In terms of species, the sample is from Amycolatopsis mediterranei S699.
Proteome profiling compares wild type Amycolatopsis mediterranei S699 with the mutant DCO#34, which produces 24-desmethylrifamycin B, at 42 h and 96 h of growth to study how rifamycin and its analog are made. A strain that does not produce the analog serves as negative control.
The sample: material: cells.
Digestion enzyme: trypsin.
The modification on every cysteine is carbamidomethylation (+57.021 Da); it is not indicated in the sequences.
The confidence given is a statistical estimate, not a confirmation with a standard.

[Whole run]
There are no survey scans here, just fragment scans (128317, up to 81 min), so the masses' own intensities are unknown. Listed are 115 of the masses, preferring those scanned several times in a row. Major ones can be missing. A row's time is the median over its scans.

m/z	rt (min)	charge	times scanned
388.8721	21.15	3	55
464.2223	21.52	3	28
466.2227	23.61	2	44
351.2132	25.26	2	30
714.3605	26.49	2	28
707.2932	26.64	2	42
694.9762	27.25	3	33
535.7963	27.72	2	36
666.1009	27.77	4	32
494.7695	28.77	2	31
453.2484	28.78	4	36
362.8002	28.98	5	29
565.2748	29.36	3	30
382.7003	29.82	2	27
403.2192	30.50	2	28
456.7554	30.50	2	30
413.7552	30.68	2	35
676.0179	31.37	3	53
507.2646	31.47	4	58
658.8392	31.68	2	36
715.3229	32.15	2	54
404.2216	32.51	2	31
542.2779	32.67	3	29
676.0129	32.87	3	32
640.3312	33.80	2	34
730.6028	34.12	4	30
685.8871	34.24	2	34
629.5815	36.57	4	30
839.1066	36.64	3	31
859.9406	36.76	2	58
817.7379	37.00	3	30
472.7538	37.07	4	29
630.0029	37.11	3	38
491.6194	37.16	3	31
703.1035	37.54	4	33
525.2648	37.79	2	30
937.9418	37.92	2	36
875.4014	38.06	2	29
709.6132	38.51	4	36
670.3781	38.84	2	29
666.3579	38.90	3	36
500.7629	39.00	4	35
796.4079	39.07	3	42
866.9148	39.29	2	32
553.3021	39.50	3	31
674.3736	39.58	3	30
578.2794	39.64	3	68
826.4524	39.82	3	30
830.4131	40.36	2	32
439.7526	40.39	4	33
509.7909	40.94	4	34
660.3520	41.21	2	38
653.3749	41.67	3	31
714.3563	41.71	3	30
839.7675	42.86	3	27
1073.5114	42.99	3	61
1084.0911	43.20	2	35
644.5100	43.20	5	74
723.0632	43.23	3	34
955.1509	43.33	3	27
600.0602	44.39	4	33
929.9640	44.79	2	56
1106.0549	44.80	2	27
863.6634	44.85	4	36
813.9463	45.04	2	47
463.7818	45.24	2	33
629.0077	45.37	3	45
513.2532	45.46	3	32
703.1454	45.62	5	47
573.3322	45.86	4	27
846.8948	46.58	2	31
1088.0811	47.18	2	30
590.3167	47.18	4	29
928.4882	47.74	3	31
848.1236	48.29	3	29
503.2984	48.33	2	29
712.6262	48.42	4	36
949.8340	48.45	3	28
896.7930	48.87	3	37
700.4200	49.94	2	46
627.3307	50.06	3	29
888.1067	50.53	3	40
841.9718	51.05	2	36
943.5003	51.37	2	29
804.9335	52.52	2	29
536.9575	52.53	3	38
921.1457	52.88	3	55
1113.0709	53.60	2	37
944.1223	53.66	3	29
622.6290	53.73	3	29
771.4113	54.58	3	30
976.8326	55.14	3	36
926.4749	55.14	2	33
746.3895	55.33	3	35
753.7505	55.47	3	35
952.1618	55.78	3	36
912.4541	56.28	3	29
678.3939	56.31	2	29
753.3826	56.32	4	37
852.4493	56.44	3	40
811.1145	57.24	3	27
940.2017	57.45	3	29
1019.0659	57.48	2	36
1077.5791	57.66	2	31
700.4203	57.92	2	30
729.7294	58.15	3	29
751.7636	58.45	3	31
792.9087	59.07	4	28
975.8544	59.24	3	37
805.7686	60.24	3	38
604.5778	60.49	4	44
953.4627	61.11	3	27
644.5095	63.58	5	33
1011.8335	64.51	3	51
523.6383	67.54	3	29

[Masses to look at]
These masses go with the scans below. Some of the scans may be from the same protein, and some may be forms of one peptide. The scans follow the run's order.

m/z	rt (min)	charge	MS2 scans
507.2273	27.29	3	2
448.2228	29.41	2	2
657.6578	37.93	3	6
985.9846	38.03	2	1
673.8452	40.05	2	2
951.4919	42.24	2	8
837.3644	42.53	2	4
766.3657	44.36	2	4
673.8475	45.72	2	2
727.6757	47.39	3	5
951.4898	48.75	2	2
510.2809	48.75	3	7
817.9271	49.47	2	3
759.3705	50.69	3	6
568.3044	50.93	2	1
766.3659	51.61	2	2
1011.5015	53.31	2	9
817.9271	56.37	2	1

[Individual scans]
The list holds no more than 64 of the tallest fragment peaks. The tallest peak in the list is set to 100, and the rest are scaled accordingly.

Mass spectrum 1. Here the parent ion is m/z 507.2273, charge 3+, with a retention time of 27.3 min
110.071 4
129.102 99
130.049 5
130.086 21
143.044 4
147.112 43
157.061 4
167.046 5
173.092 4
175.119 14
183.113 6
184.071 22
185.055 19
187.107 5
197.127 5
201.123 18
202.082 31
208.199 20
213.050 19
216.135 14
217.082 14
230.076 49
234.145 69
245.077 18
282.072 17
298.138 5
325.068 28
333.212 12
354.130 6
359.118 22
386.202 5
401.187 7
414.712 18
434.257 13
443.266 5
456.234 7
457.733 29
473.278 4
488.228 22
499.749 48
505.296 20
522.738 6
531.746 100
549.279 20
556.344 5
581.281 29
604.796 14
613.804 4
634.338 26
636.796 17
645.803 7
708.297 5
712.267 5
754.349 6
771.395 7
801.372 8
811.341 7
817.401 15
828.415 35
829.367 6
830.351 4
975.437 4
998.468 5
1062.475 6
Fragment ions: y1 147.112; y2 234.145; y3 333.212; y4 434.257; y5 505.296; y6 634.338; y7 771.395; y7^2 386.202; y8 828.415; y8^2 414.712; y9^2 488.228; y10 1062.475; y10^2 531.746; y11^2 581.281; y12^2 645.803; b2 230.076; b3 359.118; y1-H2O 129.102; y1-NH3 130.086; y2-H2O 216.135; y9-CH4SO^2 456.234; y10-CH4SO^2 499.749; y10-H2O^2 522.738; y11-CH4SO^2 549.279; y12-CH4SO^2 613.804; y12-H2O^2 636.796; b2-NH3 213.050; a2 202.082; AT internal 173.092; TV-H2O internal 183.113; VS internal 187.107; TV internal 201.123; DE-CO internal 217.082; DE internal 245.077; imm. H 110.071
What it could be:
- NDEVSM(+15.99)GHEATVSK (confidence 99%)
Protein: Fe-S cluster assembly protein SufB (RAM_14380, A0A9R0U827)

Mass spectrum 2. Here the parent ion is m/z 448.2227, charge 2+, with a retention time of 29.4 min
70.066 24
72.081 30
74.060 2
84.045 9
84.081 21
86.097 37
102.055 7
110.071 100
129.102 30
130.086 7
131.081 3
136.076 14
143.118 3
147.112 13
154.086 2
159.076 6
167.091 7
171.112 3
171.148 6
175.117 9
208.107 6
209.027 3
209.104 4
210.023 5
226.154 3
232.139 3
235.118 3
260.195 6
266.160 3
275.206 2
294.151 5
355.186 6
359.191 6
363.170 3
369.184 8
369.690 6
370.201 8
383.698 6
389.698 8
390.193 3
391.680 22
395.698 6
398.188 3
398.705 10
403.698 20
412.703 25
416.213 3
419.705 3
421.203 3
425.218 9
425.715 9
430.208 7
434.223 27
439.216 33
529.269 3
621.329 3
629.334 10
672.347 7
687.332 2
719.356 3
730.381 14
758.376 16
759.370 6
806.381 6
Fragment ions: y1 175.117; y2 232.139; y7 687.332; y8 758.376; b2 209.104; p-H2O^2 439.216; imm. P 70.066; imm. T 74.060; imm. H 110.071
What it could be:
- HAPADATGR (confidence 35%)
Protein: histidine kinase (RAM_42235, A0A9R0UDB3), if the peptide is right

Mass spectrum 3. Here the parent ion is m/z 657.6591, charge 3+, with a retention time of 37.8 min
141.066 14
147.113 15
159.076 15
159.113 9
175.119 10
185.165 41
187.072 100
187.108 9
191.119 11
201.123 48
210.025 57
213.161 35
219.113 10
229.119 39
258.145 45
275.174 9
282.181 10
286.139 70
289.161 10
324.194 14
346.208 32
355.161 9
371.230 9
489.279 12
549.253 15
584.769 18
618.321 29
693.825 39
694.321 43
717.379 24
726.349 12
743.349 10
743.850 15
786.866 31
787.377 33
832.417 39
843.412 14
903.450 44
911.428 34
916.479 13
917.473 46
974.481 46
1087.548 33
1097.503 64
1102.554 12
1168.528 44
Fragment ions: y1 147.113; y3 275.174; y4 346.208; y7 726.349; y9 911.428; y11 1097.503; y11^2 549.253; y12 1168.528; y12^2 584.769; y14^2 693.825; y15^2 743.349; y16^2 786.866; y17^2 843.412; b2 187.072; b3 286.139; y2-NH3 201.123; y7-NH3^2 355.161; a2 159.076; a3 258.145; SV-CO internal 159.113; VL-CO internal 185.165; SV internal 187.108; AF-CO internal 191.119; VL internal 213.161; AF internal 219.113; LSVA internal 371.230; y14^2 isotope 694.321; y15^2 isotope 743.850
What it could be:
- GEVLSVAFAGEGQHQDAGAK (confidence 99%)
Protein: Fe-S cluster assembly protein SufB (RAM_14380, A0A9R0U827)
Another precursor seems to contribute: EVLAADVEGGSLR (2+, m/z 658.35): y1 175.119; b2 229.119; y5 489.279; y6 618.321; y8 832.417; y9 903.450

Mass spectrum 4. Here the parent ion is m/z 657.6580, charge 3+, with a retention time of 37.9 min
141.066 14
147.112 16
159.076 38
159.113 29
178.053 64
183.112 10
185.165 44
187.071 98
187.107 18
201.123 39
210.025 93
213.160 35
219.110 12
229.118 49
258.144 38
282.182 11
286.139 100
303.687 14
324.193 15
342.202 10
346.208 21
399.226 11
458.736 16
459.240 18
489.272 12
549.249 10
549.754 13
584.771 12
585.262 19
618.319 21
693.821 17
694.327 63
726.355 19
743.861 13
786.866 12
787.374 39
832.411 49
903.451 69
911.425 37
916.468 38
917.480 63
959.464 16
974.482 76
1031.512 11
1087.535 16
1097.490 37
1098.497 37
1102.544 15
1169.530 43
Same precursor as scan 3 and at about the same time. Recurring here: that scan's y4, y7, y9, y11, y11^2, y12^2, y14^2 and y16^2.
Fragment ions: y1 147.112; y4 346.208; y7 726.355; y9 911.425; y11 1097.490; y11^2 549.249; y12^2 584.771; y14^2 693.821; y16^2 786.866; b2 187.071; b3 286.139; b4 399.226; y2-NH3 201.123; a2 159.076; a3 258.144; y11^2 isotope 549.754; y11 isotope 1098.497
What it could be:
- GEVLSVAFAGEGQHQDAGAK (confidence 99%)
Protein: Fe-S cluster assembly protein SufB (RAM_14380, A0A9R0U827)
Another precursor seems to contribute: EVLAADVEGGSLR (2+, m/z 658.35): b2 229.118; b3 342.202; y6 618.319; y8 832.411; y9 903.451; y10 974.482

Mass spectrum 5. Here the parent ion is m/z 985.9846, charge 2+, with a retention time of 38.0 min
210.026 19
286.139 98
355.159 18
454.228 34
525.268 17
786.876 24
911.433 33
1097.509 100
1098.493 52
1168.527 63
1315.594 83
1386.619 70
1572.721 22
Same neutral mass as scan 3, in a different charge state and at about the same time. The peaks in common include that scan's b3, y9, y11, y12 and y16^2.
Fragment ions: y9 911.433; y11 1097.509; y12 1168.527; y13 1315.594; y14 1386.619; y16 1572.721; y16^2 786.876; b3 286.139
What it could be:
- GEVLSVAFAGEGQHQDAGAK (confidence 90%)
Protein: Fe-S cluster assembly protein SufB (RAM_14380, A0A9R0U827)

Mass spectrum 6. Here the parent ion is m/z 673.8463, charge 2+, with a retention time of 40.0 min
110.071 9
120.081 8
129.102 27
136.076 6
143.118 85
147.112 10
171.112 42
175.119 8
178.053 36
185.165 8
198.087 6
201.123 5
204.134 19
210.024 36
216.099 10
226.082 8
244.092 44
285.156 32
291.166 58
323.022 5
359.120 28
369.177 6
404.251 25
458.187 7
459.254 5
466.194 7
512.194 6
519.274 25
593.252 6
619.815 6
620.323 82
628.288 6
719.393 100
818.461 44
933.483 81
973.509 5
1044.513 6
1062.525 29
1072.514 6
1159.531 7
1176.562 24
Fragment ions: y1 147.112; y2 204.134; y3 291.166; y4 404.251; y5 519.274; y6 620.323; y7 719.393; y8 818.461; y9 933.483; y10 1062.525; y11 1176.562; b2 171.112; b3 285.156; b6 628.288; y1-H2O 129.102; y10-H2O 1044.513; y11-NH3 1159.531; b5-NH3 512.194; a2 143.118; VT internal 201.123; NE-CO internal 216.099; NE-H2O internal 226.082; NE internal 244.092; NED internal 359.120; NEDV internal 458.187
What it could be:
- GLNEDVVTDISGK (confidence 99%)
Protein: Fe-S cluster assembly protein SufB (RAM_14380, A0A9R0U827)

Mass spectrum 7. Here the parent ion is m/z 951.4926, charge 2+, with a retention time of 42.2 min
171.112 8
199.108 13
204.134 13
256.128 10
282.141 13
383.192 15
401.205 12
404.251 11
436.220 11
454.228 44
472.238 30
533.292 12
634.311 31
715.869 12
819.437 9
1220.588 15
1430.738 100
Fragment ions: y2 204.134; y4 404.251; y5 533.292; y11 1220.588; y13 1430.738; y13^2 715.869; b2 199.108; b4 401.205; b5 472.238; b3-H2O 282.141; b4-H2O 383.192; b5-H2O 454.228; a2 171.112
What it could be:
- TPTTAPLSQEETIESLGK (confidence 90%)
Protein: Fe-S cluster assembly protein SufB (RAM_14380, A0A9R0U827)

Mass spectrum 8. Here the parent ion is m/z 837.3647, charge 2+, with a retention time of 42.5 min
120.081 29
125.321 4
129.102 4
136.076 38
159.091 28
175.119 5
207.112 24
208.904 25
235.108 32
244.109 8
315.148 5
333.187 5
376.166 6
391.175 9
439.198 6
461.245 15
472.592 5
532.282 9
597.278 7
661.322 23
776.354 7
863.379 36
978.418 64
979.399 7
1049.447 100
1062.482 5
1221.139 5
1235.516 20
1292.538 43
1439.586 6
Fragment ions: y1 175.119; y3 333.187; y5 461.245; y6 532.282; y7 661.322; y8 776.354; y9 863.379; y10 978.418; y11 1049.447; y12 1235.516; y13 1292.538; b2 235.108; b4 439.198; a2 207.112; GW internal 244.109; FGW internal 391.175; imm. F 120.081; imm. Y 136.076; imm. W 159.091
What it could be:
- YAFGWADSDEAGASAR (confidence 99%)
Protein: Fe-S cluster assembly protein SufB (RAM_14380, A0A9R0U827)

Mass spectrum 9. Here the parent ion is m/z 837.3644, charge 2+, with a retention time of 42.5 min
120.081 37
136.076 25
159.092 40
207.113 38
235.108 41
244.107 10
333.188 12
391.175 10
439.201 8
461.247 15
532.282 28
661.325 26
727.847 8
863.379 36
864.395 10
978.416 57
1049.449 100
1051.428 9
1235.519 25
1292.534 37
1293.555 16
Same precursor as scan 8 and at about the same time. Shared peaks include that scan's y5, y6, y7, y9, y10, y11, y12 and y13.
Fragment ions: y3 333.188; y5 461.247; y6 532.282; y7 661.325; y9 863.379; y10 978.416; y11 1049.449; y12 1235.519; y13 1292.534; b2 235.108; b4 439.201; a2 207.113; GW internal 244.107; FGW internal 391.175; imm. F 120.081; imm. Y 136.076; imm. W 159.092
What it could be:
- YAFGWADSDEAGASAR (confidence 99%)
Protein: Fe-S cluster assembly protein SufB (RAM_14380, A0A9R0U827)

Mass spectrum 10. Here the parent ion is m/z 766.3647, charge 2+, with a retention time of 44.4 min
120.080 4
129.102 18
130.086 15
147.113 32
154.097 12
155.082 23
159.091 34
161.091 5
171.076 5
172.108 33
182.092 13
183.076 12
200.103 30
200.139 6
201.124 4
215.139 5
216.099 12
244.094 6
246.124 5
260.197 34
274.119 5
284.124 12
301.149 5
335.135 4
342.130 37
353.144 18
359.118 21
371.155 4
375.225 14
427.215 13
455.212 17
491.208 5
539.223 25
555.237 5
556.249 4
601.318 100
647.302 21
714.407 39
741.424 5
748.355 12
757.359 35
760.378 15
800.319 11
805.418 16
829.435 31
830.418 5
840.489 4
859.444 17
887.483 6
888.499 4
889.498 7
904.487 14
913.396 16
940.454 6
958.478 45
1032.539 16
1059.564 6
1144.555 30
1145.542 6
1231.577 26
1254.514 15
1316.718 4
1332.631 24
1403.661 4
Fragment ions: y1 147.113; y2 260.197; y3 375.225; y5 601.318; y6 714.407; y7 829.435; y8 958.478; y9 1144.555; y10 1231.577; y11 1332.631; y12 1403.661; b2 200.103; b3 301.149; y1-H2O 129.102; y1-NH3 130.086; y8-H2O 940.454; b2-H2O 182.092; b2-NH3 183.076; b3-NH3 284.124; b4-NH3 371.155; b5-H2O 556.249; b7-H2O 800.319; b8-H2O 913.396; b11-H2O 1254.514; a2 172.108; p-H2O^2 757.359; SW-CO internal 246.124; SW internal 274.119; PED internal 342.130; EDLP internal 455.212; imm. W 159.091
What it could be:
- QATSWEDLPEDIK (confidence 99%)
Protein: Fe-S cluster assembly protein SufB (RAM_14380, A0A9R0U827)

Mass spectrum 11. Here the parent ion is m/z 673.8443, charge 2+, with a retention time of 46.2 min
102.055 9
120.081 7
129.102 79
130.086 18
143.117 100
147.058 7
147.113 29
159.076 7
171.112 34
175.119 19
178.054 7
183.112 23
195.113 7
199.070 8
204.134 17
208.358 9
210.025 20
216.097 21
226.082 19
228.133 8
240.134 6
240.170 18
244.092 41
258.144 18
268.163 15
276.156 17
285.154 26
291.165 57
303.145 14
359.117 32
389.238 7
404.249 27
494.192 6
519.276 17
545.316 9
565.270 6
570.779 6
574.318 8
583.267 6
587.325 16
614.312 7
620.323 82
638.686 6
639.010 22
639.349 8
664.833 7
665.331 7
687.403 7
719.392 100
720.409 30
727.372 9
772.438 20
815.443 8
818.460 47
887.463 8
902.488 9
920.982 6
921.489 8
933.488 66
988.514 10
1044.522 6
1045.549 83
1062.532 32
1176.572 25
Same precursor as scan 6, but 6 min later. The peaks in common include scan 6's y4, y5, y6, y7, y8, y9, y10 and y11.
Fragment ions: y1 147.113; y2 204.134; y3 291.165; y4 404.249; y5 519.276; y6 620.323; y7 719.392; y8 818.460; y9 933.488; y10 1062.532; y11 1176.572; b2 171.112; b3 285.154; y1-H2O 129.102; y1-NH3 130.086; y10-H2O 1044.522; a2 143.117; p-H2O^2 664.833; p-NH3^2 665.331; NE-CO internal 216.097; NE-H2O internal 226.082; LN internal 228.133; ISG-H2O internal 240.134; NE internal 244.092; ISG internal 258.144; NED internal 359.117; imm. E 102.055
What it could be:
- GLNEDVVTDISGK (confidence 99%)
Protein: Fe-S cluster assembly protein SufB (RAM_14380, A0A9R0U827)

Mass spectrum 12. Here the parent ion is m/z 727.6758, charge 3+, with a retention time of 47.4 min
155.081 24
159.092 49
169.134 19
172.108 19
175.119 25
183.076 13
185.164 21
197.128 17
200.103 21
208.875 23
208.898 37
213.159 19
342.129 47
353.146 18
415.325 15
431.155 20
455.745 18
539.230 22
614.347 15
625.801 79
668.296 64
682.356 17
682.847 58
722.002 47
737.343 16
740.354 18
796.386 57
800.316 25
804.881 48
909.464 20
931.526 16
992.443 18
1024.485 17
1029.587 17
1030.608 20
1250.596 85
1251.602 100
Compared with scan 10, this peptide measures about 649.29 Da heavier. Recurring here: scan 10's b2. Moved by the same mass: that scan's y1 to 796.386 (y6 here), y5 to 1250.596 (y10 here).
Fragment ions: y1 175.119; y5 668.296; y6 796.386; y7 909.464; y10 1250.596; y10^2 625.801; y11^2 682.356; b2 200.103; b2-NH3 183.076; b7-H2O 800.316; a2 172.108; p-NH3^3 722.002; PED internal 342.129; WED internal 431.155; imm. W 159.092; y10 isotope 1251.602
What it could be:
- QATSWEDLPEDIKNTYDR (confidence 90%)
Protein: Fe-S cluster assembly protein SufB (RAM_14380, A0A9R0U827)

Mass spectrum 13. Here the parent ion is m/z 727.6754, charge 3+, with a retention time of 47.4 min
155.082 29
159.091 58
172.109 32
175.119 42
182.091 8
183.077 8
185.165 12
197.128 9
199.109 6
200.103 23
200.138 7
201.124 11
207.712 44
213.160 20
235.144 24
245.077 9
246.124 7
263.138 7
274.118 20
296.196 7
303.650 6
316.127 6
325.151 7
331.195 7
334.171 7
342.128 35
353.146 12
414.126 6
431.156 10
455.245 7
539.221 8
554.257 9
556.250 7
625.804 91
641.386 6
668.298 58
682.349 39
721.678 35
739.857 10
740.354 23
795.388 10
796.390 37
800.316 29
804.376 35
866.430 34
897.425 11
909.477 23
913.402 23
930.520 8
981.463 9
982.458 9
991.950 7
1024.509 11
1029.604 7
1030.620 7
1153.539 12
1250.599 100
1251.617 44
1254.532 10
The same precursor as scan 12 and at about the same time. Shared peaks include that scan's b2, y1, y5, y6, y7, y10, y10^2 and y11^2.
Fragment ions: y1 175.119; y4 554.257; y5 668.298; y6 796.390; y7 909.477; y7^2 455.245; y8 1024.509; y9 1153.539; y10 1250.599; y10^2 625.804; y11^2 682.349; y12^2 739.857; y13^2 804.376; y14^2 897.425; b2 200.103; y13-H2O^2 795.388; y16-H2O^2 982.458; b2-H2O 182.091; b2-NH3 183.077; b5-H2O 556.250; b7-H2O 800.316; b8-H2O 913.402; b11-H2O 1254.532; a2 172.109; p-H2O^3 721.678; ED internal 245.077; SW-CO internal 246.124; SW internal 274.118; WE internal 316.127; PED internal 342.128; WED internal 431.156; imm. W 159.091
What it could be:
- QATSWEDLPEDIKNTYDR (confidence 99%)
Protein: Fe-S cluster assembly protein SufB (RAM_14380, A0A9R0U827)

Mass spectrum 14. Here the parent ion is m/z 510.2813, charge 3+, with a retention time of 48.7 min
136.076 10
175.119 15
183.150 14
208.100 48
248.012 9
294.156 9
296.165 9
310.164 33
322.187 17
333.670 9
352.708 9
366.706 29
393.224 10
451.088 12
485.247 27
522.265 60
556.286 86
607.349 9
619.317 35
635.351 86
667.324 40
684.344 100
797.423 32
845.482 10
Fragment ions: y1 175.119; y2 322.187; y3 485.247; y4 556.286; y5 684.344; y6 797.423; b3 294.156; b4 393.224; b5 522.265; b6 635.351; b7^2 366.706; b8 845.482; y5-NH3 667.324; imm. Y 136.076
What it could be:
- GVHVEIPLQAYFR (confidence 99%)
Protein: Fe-S cluster assembly protein SufB (RAM_14380, A0A9R0U827)

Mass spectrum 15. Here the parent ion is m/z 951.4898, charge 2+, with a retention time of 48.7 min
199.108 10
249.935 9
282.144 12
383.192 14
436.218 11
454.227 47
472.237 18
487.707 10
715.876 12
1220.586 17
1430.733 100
Same precursor as scan 7, but 7 min later. The peaks in common include scan 7's b2, b5, y11, y13 and y13^2.
Fragment ions: y11 1220.586; y13 1430.733; y13^2 715.876; b2 199.108; b5 472.237; b3-H2O 282.144; b4-H2O 383.192; b5-H2O 454.227
What it could be:
- TPTTAPLSQEETIESLGK (confidence 60%)
Protein: Fe-S cluster assembly protein SufB (RAM_14380, A0A9R0U827), if the peptide is right

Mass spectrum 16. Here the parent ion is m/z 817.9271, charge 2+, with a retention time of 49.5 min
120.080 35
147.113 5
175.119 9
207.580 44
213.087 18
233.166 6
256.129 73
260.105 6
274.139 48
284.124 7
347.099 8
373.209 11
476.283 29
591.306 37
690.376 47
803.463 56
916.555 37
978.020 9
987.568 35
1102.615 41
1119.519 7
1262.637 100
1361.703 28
Fragment ions: y1 175.119; y4 476.283; y5 591.306; y6 690.376; y7 803.463; y8 916.555; y9 987.568; y10 1102.615; y11 1262.637; y12 1361.703; b3 274.139; b4 373.209; b3-H2O 256.129; VC internal 260.105; CDA internal 347.099
What it could be:
- SSVVCDALLVDTISR (confidence 99%)
Protein: Fe-S cluster assembly protein SufB (RAM_14380, A0A9R0U827)

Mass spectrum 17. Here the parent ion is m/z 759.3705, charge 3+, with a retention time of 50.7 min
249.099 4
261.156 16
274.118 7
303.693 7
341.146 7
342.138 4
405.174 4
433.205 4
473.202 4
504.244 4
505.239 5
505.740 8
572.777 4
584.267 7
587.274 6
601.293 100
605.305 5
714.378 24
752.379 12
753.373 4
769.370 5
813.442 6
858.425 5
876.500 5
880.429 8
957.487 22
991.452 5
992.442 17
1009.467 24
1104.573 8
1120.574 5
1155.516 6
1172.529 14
Fragment ions: y2 261.156; y4 433.205; y5 504.244; y6 601.293; y7 714.378; y8 813.442; y10 957.487; y11 1104.573; b5 605.305; b6 752.379; b7 880.429; b8 1009.467; b8^2 505.239; b9 1172.529; y6-NH3 584.267; b2-NH3 249.099; b8-H2O 991.452; b8-NH3 992.442; b9-NH3 1155.516; p-H2O^3 753.373; PAGD internal 341.146; FQE internal 405.174
What it could be:
- QHPELFQEYFGSVIPAGDNK (confidence 99%)
Protein: Fe-S cluster assembly protein SufB (RAM_14380, A0A9R0U827)

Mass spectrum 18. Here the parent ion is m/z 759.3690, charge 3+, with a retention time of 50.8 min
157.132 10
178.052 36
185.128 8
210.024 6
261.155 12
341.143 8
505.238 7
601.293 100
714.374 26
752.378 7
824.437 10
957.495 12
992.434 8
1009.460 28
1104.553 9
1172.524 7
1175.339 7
The same precursor as scan 17 and at about the same time. Recurring here: that scan's b8, b8^2, b9, y2, y6, y7, y10 and y11.
Fragment ions: y2 261.155; y6 601.293; y7 714.374; y10 957.495; y11 1104.553; b6 752.378; b8 1009.460; b8^2 505.238; b9 1172.524; b8-NH3 992.434; PAGD internal 341.143
What it could be:
- QHPELFQEYFGSVIPAGDNK (confidence 90%)
Protein: Fe-S cluster assembly protein SufB (RAM_14380, A0A9R0U827)

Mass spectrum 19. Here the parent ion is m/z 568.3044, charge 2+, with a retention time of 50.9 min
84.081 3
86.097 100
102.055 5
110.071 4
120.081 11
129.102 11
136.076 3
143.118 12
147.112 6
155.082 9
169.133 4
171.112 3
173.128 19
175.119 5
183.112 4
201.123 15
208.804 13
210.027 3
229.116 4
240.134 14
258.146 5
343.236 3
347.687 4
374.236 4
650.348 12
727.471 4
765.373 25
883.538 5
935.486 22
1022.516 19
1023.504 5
Fragment ions: y1 147.112; y3 374.236; y5 650.348; y6 765.373; y8 935.486; y9 1022.516; b2 201.123; b3 258.146; y1-H2O 129.102; b2-H2O 183.112; b3-H2O 240.134; a2 173.128; GI-CO internal 143.118; GI internal 171.112; ID internal 229.116; imm. K-NH3 84.081; imm. L/I 86.097; imm. E 102.055; imm. F 120.081
What it could be:
- LSGIDFENIK (confidence 99%)
Protein: Fe-S cluster assembly protein SufB (RAM_14380, A0A9R0U827)

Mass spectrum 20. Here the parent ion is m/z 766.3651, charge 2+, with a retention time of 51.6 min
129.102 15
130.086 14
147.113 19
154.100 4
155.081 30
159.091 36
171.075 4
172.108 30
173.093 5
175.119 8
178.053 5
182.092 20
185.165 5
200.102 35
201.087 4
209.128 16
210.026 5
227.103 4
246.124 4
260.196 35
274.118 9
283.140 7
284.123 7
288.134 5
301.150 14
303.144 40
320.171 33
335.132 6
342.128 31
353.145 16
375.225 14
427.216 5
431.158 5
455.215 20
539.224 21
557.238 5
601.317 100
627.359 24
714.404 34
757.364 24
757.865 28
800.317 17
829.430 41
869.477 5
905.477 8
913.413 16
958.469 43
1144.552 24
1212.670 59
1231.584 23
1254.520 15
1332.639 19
The same precursor as scan 10, but 7 min later. Shared peaks include scan 10's y3, y5, y6, y7, y8, y9, y10 and y11.
Fragment ions: y1 147.113; y2 260.196; y3 375.225; y5 601.317; y6 714.404; y7 829.430; y8 958.469; y9 1144.552; y10 1231.584; y11 1332.639; b2 200.102; b3 301.150; y1-H2O 129.102; y1-NH3 130.086; b2-H2O 182.092; b3-H2O 283.140; b3-NH3 284.123; b5-NH3 557.238; b7-H2O 800.317; b8-H2O 913.413; b11-H2O 1254.520; a2 172.108; p-H2O^2 757.364; AT-H2O internal 155.081; AT internal 173.093; PE internal 227.103; SW-CO internal 246.124; SW internal 274.118; PED internal 342.128; WED internal 431.158; EDLP internal 455.215; imm. W 159.091; p-H2O^2 isotope 757.865
What it could be:
- QATSWEDLPEDIK (confidence 99%)
Protein: Fe-S cluster assembly protein SufB (RAM_14380, A0A9R0U827)

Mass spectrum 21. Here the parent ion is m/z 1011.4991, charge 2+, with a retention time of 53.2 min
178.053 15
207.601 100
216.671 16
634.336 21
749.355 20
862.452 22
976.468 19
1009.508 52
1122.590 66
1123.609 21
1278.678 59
Fragment ions: y6 634.336; y7 749.355; y8 862.452; y9 1009.508; y10 1122.590; y12 1278.678
What it could be:
- EDLEEQGVLFLDTDSALK (confidence 90%)
Protein: Fe-S cluster assembly protein SufB (RAM_14380, A0A9R0U827)

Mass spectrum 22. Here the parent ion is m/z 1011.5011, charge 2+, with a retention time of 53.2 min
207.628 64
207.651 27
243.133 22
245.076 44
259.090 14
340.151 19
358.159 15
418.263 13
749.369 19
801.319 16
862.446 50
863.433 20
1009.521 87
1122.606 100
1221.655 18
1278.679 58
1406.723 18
The same precursor as scan 21 and at about the same time. Recurring here: scan 21's y7, y8, y9, y10 and y12.
Fragment ions: y4 418.263; y7 749.369; y8 862.446; y9 1009.521; y10 1122.606; y11 1221.655; y12 1278.679; y13 1406.723; b2 245.076; b3 358.159; b7 801.319; b3-H2O 340.151; LE internal 243.133; EE internal 259.090
What it could be:
- EDLEEQGVLFLDTDSALK (confidence 99%)
Protein: Fe-S cluster assembly protein SufB (RAM_14380, A0A9R0U827)

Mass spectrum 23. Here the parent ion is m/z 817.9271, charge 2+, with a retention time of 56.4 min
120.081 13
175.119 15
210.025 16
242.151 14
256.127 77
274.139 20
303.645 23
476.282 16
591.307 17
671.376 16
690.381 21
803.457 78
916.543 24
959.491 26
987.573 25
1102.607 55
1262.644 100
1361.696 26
The same precursor as scan 16, but 7 min later. The peaks in common include that scan's y5, y6, y7, y8, y9, y10, y11 and y12.
Fragment ions: y1 175.119; y4 476.282; y5 591.307; y6 690.381; y7 803.457; y8 916.543; y9 987.573; y10 1102.607; y11 1262.644; y12 1361.696; b3 274.139; b3-H2O 256.127
What it could be:
- SSVVCDALLVDTISR (confidence 99%)
Protein: Fe-S cluster assembly protein SufB (RAM_14380, A0A9R0U827)

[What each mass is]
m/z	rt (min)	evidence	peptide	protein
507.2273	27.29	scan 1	NDEVSM(+15.99)GHEATVSK	Fe-S cluster assembly protein SufB (A0A9R0U827)
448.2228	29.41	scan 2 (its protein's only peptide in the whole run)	HAPADATGR (only a guess)	histidine kinase (A0A9R0UDB3), if the peptide is right (rests on one peptide)
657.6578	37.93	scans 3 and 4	GEVLSVAFAGEGQHQDAGAK	Fe-S cluster assembly protein SufB (A0A9R0U827)
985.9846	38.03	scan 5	GEVLSVAFAGEGQHQDAGAK	Fe-S cluster assembly protein SufB (A0A9R0U827)
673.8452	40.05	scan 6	GLNEDVVTDISGK	Fe-S cluster assembly protein SufB (A0A9R0U827)
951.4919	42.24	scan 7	TPTTAPLSQEETIESLGK	Fe-S cluster assembly protein SufB (A0A9R0U827)
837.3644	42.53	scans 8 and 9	YAFGWADSDEAGASAR	Fe-S cluster assembly protein SufB (A0A9R0U827)
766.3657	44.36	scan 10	QATSWEDLPEDIK	Fe-S cluster assembly protein SufB (A0A9R0U827)
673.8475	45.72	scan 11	GLNEDVVTDISGK	Fe-S cluster assembly protein SufB (A0A9R0U827)
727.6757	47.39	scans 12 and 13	QATSWEDLPEDIKNTYDR	Fe-S cluster assembly protein SufB (A0A9R0U827)
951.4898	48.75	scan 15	TPTTAPLSQEETIESLGK (uncertain)	Fe-S cluster assembly protein SufB (A0A9R0U827), if the peptide is right
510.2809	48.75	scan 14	GVHVEIPLQAYFR	Fe-S cluster assembly protein SufB (A0A9R0U827)
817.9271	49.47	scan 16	SSVVCDALLVDTISR	Fe-S cluster assembly protein SufB (A0A9R0U827)
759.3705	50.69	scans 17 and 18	QHPELFQEYFGSVIPAGDNK	Fe-S cluster assembly protein SufB (A0A9R0U827)
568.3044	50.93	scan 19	LSGIDFENIK	Fe-S cluster assembly protein SufB (A0A9R0U827)
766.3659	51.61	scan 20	QATSWEDLPEDIK	Fe-S cluster assembly protein SufB (A0A9R0U827)
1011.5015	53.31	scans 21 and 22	EDLEEQGVLFLDTDSALK	Fe-S cluster assembly protein SufB (A0A9R0U827)
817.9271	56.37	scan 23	SSVVCDALLVDTISR	Fe-S cluster assembly protein SufB (A0A9R0U827)

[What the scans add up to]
- Scans 1, 3, 4, 5, 6, 7, 8, 9, 10, 11, 12, 13, 14, 16, 17, 18, 19, 20, 21, 22 and 23: 12 peptides of Fe-S cluster assembly protein SufB (RAM_14380, A0A9R0U827). These scans cover residues 9-42, 44-56, 86-95, 104-121, 151-188, 208-220, 328-347, 388-402 and 413-426 of its 482 residues. Scan 15 may belong here too.